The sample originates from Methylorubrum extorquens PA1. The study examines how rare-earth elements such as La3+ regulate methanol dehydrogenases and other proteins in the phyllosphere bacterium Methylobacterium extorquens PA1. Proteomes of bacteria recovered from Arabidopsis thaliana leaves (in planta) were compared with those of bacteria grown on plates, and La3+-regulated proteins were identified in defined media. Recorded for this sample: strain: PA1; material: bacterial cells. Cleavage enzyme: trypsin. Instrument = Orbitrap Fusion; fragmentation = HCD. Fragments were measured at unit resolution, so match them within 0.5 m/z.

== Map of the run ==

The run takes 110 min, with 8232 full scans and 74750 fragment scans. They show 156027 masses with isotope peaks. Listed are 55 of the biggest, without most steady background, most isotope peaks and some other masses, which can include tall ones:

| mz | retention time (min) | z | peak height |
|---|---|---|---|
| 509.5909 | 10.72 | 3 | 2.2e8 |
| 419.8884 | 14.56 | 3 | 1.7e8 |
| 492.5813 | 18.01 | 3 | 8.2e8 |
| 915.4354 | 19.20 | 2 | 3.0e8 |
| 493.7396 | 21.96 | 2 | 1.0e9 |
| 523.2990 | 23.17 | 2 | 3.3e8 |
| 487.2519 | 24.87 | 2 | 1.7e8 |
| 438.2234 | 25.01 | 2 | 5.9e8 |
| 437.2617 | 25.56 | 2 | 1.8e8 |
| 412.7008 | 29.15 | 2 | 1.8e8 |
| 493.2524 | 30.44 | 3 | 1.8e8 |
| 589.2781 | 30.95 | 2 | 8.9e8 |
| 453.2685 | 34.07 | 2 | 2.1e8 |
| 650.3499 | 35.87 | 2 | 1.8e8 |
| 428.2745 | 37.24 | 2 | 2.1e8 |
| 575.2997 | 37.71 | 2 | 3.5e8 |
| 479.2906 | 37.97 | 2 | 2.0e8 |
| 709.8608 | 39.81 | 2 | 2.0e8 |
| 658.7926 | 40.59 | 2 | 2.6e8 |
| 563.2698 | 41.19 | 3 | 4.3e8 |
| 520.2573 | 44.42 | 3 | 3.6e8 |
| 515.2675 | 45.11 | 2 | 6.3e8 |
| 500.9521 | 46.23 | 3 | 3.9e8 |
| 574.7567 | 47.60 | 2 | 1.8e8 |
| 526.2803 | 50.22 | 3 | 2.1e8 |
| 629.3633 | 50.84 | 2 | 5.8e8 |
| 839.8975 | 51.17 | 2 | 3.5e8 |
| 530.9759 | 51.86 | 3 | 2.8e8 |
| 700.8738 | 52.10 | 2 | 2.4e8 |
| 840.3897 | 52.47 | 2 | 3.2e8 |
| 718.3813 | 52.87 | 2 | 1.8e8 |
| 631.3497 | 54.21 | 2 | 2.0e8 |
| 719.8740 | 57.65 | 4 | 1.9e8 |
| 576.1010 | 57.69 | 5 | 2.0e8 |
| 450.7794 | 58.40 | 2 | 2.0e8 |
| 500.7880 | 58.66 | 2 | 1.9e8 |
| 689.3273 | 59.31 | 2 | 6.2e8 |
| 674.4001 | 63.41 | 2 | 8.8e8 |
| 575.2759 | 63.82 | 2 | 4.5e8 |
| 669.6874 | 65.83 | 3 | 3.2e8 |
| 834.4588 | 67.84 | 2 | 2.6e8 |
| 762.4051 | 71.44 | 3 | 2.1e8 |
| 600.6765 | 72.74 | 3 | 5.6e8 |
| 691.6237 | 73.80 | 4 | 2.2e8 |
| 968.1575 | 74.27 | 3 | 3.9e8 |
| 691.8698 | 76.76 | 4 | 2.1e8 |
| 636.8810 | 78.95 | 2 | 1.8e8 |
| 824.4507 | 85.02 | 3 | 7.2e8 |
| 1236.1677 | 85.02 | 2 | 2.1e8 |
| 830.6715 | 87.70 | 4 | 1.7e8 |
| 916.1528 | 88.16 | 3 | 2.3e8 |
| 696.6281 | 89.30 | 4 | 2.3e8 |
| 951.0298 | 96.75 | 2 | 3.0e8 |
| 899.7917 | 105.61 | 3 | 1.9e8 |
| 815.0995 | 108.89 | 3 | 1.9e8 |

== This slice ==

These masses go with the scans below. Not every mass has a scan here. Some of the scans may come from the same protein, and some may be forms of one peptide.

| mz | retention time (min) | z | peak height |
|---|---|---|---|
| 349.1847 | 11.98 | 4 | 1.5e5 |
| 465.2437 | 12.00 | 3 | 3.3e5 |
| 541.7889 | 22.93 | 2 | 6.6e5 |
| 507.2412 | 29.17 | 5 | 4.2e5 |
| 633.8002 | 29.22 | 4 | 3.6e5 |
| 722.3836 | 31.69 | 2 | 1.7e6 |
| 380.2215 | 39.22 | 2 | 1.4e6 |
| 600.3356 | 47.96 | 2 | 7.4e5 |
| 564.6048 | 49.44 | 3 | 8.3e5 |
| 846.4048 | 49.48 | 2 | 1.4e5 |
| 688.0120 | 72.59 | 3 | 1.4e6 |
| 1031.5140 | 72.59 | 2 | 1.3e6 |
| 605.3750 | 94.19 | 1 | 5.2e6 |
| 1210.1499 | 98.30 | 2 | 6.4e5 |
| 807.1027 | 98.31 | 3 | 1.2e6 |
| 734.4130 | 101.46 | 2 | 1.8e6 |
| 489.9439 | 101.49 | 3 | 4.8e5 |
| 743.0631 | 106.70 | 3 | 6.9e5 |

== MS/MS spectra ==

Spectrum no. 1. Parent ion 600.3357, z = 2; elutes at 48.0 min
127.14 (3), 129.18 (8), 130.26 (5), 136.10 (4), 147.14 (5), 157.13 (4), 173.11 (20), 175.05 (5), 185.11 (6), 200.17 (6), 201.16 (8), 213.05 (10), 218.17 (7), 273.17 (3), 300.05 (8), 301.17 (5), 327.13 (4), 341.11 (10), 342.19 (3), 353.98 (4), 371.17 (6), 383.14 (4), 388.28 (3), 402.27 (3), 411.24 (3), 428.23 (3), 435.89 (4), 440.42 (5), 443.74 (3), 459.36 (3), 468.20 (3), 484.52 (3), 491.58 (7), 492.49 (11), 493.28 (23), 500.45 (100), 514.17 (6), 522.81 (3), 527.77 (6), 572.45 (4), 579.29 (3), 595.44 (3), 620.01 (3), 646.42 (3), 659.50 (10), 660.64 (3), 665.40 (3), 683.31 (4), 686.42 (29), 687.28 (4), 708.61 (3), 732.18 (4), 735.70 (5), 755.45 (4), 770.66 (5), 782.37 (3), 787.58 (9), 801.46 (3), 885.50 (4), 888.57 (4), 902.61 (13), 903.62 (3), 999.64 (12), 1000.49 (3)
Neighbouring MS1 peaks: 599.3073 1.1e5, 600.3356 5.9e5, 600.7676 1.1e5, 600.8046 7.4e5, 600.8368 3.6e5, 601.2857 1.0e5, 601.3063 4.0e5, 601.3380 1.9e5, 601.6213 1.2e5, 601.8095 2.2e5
What each peak is: y1 = 147.14, y2 = 218.17, y4 = 388.28, y5 = 459.36, y6 = 572.45, y7 = 659.50, y8 = 787.58, y9 = 902.61, y10 = 999.64, y10++ = 500.45, y1-H2O = 129.18, y2-H2O = 200.17, y9-NH3 = 885.50, a2 = 173.11, y7 iso1 = 660.64, y9 iso1 = 903.62, y10 iso1 = 1000.49
Match: SLPDQSLAAVAK (prob. 99%)

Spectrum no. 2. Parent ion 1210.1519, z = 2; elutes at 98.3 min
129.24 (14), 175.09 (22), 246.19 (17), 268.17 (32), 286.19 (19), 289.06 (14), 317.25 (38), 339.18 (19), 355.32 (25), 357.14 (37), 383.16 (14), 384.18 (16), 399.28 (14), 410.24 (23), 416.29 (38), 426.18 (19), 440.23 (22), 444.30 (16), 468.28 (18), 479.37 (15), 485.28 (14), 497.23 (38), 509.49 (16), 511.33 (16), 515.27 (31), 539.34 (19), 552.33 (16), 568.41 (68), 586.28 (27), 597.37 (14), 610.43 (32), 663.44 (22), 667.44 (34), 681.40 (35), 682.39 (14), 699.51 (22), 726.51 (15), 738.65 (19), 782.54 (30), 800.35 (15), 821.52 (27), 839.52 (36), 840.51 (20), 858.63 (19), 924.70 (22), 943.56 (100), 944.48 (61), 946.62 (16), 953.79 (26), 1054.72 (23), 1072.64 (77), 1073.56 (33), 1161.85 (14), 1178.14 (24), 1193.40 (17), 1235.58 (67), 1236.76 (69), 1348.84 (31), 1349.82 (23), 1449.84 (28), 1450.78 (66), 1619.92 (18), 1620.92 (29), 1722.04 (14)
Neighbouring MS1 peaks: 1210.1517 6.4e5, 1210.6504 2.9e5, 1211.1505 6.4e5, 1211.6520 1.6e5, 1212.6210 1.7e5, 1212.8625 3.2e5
What each peak is: y1 = 175.09, y2 = 246.19, y3 = 317.25, y4 = 416.29, y5 = 515.27, y9 = 943.56, y10 = 1072.64, y11 = 1235.58, y12 = 1348.84, y13 = 1449.84, y15 = 1619.92, b3 = 286.19, b4 = 357.14, b7 = 586.28, b8 = 699.51, b9 = 800.35, y4-NH3 = 399.28, y5-H2O = 497.23, b3-H2O = 268.17, b4-H2O = 339.18, b5-H2O = 410.24, b6-H2O = 511.33, b7-H2O = 568.41, b8-H2O = 681.40, b10-H2O = 839.52, b8-H2O iso1 = 682.39, b10-H2O iso1 = 840.51, y9 iso1 = 944.48, y10 iso1 = 1073.56, y12 iso1 = 1349.82
Match: ATLAATGLTGITLYEPAEMVVAAR (prob. 99%)

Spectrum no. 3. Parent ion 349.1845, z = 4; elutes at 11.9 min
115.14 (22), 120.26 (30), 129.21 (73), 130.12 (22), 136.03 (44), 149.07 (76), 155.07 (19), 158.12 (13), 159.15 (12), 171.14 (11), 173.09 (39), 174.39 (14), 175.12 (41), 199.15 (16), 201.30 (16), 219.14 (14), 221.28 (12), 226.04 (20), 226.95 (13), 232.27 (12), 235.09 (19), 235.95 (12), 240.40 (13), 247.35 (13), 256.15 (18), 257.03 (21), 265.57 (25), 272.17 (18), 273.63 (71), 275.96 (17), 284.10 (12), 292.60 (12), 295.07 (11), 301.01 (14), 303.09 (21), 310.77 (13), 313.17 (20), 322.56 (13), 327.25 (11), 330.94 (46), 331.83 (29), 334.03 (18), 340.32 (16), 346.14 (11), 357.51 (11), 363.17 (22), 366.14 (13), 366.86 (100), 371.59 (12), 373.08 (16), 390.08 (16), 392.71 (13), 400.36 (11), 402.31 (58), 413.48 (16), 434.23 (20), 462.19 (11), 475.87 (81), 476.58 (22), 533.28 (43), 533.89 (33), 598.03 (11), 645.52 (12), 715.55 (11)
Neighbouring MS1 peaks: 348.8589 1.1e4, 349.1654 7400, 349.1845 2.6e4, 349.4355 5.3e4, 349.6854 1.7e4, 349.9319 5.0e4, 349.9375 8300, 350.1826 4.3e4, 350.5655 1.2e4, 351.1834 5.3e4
What each peak is: y1 = 175.12, y3 = 390.08, y4++ = 273.63, y6++ = 366.86, y7++ = 402.31, y8++ = 475.87, y9++ = 533.28, a2 = 173.09, F immonium = 120.26
Match: TVKDFAADRNTR (prob. 99%)

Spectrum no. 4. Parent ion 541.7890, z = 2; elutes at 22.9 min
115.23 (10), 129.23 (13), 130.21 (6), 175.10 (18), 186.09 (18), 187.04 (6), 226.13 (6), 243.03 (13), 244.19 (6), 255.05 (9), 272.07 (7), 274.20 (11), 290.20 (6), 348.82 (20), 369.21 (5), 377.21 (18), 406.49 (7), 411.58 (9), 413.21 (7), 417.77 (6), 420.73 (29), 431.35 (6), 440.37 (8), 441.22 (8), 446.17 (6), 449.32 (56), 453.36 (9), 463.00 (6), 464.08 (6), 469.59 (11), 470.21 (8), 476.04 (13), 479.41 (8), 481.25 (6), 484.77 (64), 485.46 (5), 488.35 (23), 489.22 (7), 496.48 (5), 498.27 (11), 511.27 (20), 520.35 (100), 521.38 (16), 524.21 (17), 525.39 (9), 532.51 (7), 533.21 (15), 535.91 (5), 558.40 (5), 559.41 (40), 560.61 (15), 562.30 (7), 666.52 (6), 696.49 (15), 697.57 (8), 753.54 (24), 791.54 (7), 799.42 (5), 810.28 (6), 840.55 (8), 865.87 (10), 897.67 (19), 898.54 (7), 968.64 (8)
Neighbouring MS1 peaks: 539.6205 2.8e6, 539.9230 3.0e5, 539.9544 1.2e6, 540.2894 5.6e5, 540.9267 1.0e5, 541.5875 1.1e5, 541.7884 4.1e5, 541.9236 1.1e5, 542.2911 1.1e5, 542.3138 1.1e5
What each peak is: y1 = 175.10, y2 = 274.20, y4 = 488.35, y5 = 559.41, y6 = 696.49, y7 = 753.54, y7++ = 377.21, y8 = 840.55, y8++ = 420.73, y9 = 897.67, y9++ = 449.32, y10 = 968.64, y10++ = 484.77, b1 = 115.23, b2 = 186.09, b3 = 243.03, b6 = 524.21, b3-NH3 = 226.13, b9-H2O = 791.54, y6++ or b8++ = 348.82, y4 iso1 = 489.22, y6 iso1 = 697.57, y9 iso1 = 898.54
Match: [Carbamyl]-AAGSGHATLVR (prob. 90%)

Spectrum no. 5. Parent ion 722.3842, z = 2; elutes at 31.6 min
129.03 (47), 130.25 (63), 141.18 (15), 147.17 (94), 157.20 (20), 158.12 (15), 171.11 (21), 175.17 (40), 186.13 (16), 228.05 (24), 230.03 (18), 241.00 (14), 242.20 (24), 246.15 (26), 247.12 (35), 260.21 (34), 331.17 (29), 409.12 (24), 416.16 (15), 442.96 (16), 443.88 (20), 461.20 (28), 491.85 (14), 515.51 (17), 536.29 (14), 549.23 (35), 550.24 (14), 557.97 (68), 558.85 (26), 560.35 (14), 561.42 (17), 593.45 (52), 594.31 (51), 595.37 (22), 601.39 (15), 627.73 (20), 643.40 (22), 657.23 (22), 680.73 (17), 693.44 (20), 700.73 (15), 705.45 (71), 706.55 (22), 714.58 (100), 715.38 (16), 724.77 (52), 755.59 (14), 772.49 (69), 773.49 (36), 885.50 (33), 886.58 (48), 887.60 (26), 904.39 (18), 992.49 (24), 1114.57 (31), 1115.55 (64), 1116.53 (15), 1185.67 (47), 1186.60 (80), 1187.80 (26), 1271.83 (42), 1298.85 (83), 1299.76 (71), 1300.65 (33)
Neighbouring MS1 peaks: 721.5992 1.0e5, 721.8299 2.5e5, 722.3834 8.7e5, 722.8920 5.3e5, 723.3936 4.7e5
What each peak is: y8 = 886.58, y11++ = 536.29, y14++ = 657.23, b8 = 714.58, y1-H2O = 157.20, a5 = 416.16, y1 or a2 = 175.17, y8++ or b10++ = 443.88, b8 iso1 = 715.38, y8 iso1 = 887.60
Match: MALGAGGRGDRGAVR (prob. 55%) / LGAEVSAEQGIAAAR with an M+1 precursor (prob. 10%)
The fragments do not clearly separate these candidates.

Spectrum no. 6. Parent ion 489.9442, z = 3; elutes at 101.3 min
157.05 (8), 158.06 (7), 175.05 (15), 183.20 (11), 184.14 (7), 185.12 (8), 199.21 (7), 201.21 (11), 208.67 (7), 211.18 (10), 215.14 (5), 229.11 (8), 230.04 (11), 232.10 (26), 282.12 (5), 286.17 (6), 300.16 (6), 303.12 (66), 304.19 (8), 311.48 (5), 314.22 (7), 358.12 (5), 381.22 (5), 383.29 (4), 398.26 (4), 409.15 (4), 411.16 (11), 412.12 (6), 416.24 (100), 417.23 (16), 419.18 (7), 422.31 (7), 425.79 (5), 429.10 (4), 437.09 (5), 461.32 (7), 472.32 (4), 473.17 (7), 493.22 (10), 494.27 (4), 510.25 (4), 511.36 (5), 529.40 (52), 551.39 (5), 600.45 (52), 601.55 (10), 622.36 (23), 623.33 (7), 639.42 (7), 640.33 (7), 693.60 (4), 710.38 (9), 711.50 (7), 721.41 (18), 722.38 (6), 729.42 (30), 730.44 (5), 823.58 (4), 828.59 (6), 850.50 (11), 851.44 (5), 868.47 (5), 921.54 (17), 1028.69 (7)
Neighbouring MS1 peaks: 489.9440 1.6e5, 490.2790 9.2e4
What each peak is: y1 = 175.05, y2 = 232.10, y3 = 303.12, y4 = 416.24, y4++ = 208.67, y5 = 529.40, y6 = 600.45, y7 = 729.42, y8 = 828.59, y10 = 1028.69, b3 = 230.04, b9 = 868.47, y1-H2O = 157.05, y2-NH3 = 215.14, y3-NH3 = 286.17, y4-H2O = 398.26, b5-H2O = 422.31, b6-H2O = 493.22, b7-H2O = 622.36, b8-H2O = 721.41, b9-H2O = 850.50, b10-H2O = 921.54, y4 iso1 = 417.23, b6-H2O iso1 = 494.27, y6 iso1 = 601.55, b7-H2O iso1 = 623.33, b8-H2O iso1 = 722.38, y7 iso1 = 730.44, b9-H2O iso1 = 851.44
Match: AGTPLAEVEALLAGR (prob. 99%)

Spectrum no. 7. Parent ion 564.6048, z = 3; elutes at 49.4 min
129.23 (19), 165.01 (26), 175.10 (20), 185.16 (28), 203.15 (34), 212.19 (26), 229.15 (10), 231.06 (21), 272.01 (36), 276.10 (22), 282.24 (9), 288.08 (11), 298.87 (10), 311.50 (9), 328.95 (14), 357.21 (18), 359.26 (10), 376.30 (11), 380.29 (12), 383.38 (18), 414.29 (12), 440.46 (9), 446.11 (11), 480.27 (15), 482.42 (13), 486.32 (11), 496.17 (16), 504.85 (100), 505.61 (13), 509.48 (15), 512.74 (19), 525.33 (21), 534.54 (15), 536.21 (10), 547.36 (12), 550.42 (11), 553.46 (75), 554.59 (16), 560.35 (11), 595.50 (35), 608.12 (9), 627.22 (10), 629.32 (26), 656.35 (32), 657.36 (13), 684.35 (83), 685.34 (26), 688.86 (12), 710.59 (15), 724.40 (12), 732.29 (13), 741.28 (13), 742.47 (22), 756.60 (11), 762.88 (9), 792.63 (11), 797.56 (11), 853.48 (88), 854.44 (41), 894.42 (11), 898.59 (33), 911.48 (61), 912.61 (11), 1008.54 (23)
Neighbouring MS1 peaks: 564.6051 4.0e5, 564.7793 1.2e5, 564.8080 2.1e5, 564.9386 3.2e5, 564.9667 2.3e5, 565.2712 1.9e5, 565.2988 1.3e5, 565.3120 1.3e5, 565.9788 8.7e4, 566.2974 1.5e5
What each peak is: y1 = 175.10, y3 = 482.42, y4 = 595.50, y6 = 797.56, y8 = 911.48, y9 = 1008.54, y9++ = 504.85, b3 = 357.21, b5 = 553.46, b6 = 684.35, y8-NH3 = 894.42, a5 = 525.33, b5 iso1 = 554.59, b6 iso1 = 685.34, y8 iso1 = 912.61
Match: AREPVMPGGSDLC[Carbamidomethyl]FR (prob. 99%)

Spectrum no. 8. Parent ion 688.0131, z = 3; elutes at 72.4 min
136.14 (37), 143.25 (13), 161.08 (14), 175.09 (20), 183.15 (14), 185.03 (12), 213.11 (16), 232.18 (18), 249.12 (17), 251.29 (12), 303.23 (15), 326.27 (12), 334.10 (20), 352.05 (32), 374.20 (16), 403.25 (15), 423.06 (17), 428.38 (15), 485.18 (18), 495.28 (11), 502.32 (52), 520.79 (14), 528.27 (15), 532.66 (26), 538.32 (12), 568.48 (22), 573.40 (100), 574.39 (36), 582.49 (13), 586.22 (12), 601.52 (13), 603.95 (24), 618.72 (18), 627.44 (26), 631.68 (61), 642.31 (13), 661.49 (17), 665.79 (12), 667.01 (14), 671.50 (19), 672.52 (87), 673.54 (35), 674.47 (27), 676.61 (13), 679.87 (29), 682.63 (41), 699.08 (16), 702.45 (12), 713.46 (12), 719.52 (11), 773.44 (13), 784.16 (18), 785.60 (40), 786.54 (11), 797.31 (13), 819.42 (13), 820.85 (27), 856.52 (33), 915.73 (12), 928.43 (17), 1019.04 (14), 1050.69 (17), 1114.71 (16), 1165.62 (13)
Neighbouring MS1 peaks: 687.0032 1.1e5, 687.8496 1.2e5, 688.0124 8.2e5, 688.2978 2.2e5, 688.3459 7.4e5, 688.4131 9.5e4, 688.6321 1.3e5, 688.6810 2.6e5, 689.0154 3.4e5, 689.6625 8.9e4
What each peak is: y1 = 175.09, y2 = 232.18, y3 = 303.23, y4 = 374.20, y5 = 502.32, y6 = 573.40, y7 = 672.52, y8 = 785.60, y9 = 856.52, y17++ = 820.85, b3 = 352.05, b4 = 423.06, b10++ = 532.66, b11++ = 568.48, b12++ = 603.95, b3-H2O = 334.10, a2 = 161.08, Y immonium = 136.14, y6 iso1 = 574.39, y7 iso1 = 673.54, y8 iso1 = 786.54
Match: TSYAPASEQEAAAIVAQAAGR (prob. 99%)

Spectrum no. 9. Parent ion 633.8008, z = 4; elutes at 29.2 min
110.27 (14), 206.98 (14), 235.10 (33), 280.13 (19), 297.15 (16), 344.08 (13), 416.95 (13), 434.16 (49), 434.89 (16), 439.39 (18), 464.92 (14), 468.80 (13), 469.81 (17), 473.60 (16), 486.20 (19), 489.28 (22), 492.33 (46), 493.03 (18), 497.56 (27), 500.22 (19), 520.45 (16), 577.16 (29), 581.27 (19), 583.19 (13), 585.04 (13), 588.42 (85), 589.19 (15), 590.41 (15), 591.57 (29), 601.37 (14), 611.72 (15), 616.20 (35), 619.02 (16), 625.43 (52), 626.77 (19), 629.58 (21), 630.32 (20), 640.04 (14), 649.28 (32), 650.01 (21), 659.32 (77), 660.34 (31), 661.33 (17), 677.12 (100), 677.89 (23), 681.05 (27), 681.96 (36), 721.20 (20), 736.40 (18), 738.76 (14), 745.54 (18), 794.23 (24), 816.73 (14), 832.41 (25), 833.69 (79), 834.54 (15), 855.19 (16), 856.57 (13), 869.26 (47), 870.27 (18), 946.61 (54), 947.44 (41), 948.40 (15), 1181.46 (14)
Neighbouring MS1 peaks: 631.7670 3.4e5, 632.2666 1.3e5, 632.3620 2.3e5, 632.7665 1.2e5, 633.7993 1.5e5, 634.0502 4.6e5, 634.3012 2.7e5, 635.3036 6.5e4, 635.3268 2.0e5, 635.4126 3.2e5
What each peak is: y3 = 489.28, y4 = 588.42, y5 = 659.32, y7++ = 434.16, y12++ = 677.12, y13++ = 745.54, y13+++ = 497.56, y14++ = 794.23, b4 = 492.33, b8 = 832.41, b8++ = 416.95, b9 = 946.61, b13+++ = 469.81, b16++ = 833.69, b17++ = 869.26, b19+++ = 649.28, b20+++ = 681.96, b12-H2O++ = 630.32, b18+++ or y17+++ = 625.43, prec-H2O++++ = 629.58, H immonium = 110.27, b9 iso1 = 947.44
Match: YRGDPATANPHPEGSDAHAVWQR (prob. 99%)

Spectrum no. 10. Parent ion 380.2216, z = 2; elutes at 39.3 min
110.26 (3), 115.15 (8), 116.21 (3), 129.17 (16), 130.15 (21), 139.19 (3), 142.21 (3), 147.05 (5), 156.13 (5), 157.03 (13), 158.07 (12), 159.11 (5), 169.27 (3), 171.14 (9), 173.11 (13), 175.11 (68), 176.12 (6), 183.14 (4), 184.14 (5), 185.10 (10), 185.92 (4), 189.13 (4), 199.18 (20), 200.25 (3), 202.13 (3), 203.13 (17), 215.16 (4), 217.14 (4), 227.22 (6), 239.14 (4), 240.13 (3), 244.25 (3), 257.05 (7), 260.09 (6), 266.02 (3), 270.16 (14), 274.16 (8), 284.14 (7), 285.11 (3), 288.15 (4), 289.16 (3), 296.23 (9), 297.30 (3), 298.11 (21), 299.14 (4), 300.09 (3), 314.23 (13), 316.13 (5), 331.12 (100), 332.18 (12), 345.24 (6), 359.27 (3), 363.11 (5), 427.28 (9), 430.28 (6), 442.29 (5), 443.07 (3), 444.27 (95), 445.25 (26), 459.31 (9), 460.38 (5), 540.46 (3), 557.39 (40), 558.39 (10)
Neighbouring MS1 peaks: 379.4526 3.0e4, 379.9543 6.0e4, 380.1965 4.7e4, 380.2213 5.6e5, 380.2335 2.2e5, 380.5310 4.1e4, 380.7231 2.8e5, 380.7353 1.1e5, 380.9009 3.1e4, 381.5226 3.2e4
What each peak is: y1 = 175.11, y2 = 274.16, y3 = 331.12, y4 = 444.27, y5 = 557.39, b2 = 203.13, b3 = 316.13, y4-NH3 = 427.28, b2-H2O = 185.10, b3-H2O = 298.11, a3 = 288.15, y4 iso1 = 445.25, y5 iso1 = 558.39
Match: DSLIGVR (prob. 99%)

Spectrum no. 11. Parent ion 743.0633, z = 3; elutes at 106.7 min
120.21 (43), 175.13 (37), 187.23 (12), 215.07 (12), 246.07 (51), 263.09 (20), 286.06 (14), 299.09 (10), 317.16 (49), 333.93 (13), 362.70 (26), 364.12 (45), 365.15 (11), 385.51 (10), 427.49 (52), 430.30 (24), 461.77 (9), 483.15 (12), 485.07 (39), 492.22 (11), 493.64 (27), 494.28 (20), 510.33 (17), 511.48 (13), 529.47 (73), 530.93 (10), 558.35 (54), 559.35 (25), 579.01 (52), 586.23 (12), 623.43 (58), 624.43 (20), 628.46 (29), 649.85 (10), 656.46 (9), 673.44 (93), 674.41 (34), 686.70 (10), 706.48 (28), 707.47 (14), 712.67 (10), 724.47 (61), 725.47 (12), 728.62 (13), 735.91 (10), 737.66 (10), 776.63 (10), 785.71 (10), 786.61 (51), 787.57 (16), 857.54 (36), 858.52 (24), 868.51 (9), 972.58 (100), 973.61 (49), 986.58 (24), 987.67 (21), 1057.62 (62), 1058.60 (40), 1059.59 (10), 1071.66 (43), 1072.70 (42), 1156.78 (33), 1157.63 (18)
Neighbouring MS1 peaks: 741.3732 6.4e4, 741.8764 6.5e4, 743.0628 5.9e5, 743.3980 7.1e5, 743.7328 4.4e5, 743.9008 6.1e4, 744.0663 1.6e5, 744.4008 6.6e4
What each peak is: y1 = 175.13, y2 = 246.07, y3 = 317.16, y4 = 430.30, y5 = 558.35, y6 = 673.44, y7 = 786.61, y8 = 857.54, y9 = 972.58, y10 = 1071.66, y11++ = 586.23, b5 = 510.33, b6 = 623.43, b7 = 724.47, b7++ = 362.70, b9 = 986.58, b10 = 1057.62, b10++ = 529.47, b11 = 1156.78, b11++ = 579.01, b12++ = 628.46, b7-H2O = 706.48, b14-H2O++ = 712.67, F immonium = 120.21, y5 iso1 = 559.35, b6 iso1 = 624.43, y6 iso1 = 674.41, b7-H2O iso1 = 707.47, b7 iso1 = 725.47, y7 iso1 = 787.57, y8 iso1 = 858.52, y9 iso1 = 973.61, b10 iso1 = 1058.60, b11 iso1 = 1157.63
Match: HASTLLTFDAVVDALDQIAAR (prob. 99%)

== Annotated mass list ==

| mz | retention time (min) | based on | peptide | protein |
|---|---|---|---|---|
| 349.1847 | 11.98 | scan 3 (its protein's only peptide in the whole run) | TVKDFAADRNTR | hemJ (rests on one peptide) |
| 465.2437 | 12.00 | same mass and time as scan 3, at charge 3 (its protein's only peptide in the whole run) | TVKDFAADRNTR | hemJ (rests on one peptide) |
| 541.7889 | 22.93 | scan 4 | [Carbamyl]-AAGSGHATLVR | glcE |
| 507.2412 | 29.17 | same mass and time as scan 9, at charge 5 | YRGDPATANPHPEGSDAHAVWQR | Uncharacterized protein (A0A1S1P1I1) |
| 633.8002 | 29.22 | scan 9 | YRGDPATANPHPEGSDAHAVWQR | Uncharacterized protein (A0A1S1P1I1) |
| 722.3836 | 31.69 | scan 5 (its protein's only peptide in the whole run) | MALGAGGRGDRGAVR (uncertain) | Uncharacterized protein (A0A2N9AQD8), if the peptide is right (rests on one peptide) |
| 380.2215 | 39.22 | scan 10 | DSLIGVR | glcE |
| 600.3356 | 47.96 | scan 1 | SLPDQSLAAVAK | Uncharacterized protein (A0A1S1P1I1) |
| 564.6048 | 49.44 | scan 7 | AREPVMPGGSDLC[Carbamidomethyl]FR | VOC family virulence protein (A0A1S1P3E5) |
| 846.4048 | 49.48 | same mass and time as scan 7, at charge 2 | AREPVMPGGSDLC[Carbamidomethyl]FR | VOC family virulence protein (A0A1S1P3E5) |
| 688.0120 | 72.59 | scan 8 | TSYAPASEQEAAAIVAQAAGR | glcE |
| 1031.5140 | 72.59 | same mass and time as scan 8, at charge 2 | TSYAPASEQEAAAIVAQAAGR | glcE |
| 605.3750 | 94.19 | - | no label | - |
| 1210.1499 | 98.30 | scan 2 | ATLAATGLTGITLYEPAEMVVAAR | glcE |
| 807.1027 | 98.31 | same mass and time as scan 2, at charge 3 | ATLAATGLTGITLYEPAEMVVAAR | glcE |
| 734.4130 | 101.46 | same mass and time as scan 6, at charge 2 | AGTPLAEVEALLAGR | glcE |
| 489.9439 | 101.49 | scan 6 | AGTPLAEVEALLAGR | glcE |
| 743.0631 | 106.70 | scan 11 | HASTLLTFDAVVDALDQIAAR | Iron-sulfur cluster assembly scaffold protein (A0A1S1NWB3) |

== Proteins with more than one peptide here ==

- Scans 1 and 9: 2 peptides of Uncharacterized protein (BK022_22425, A0A1S1P1I1, Methylorubrum extorquens). These scans cover residues 2-13 and 20-42 of its 61 residues.
- Scans 2, 4, 6, 8 and 10: 5 peptides of Glycolate oxidase subunit GlcE (glcE, A0AAX3WJ12, Methylorubrum extorquens). These scans cover residues 2-22, 45-83, 127-133 and 341-351 of its 396 residues.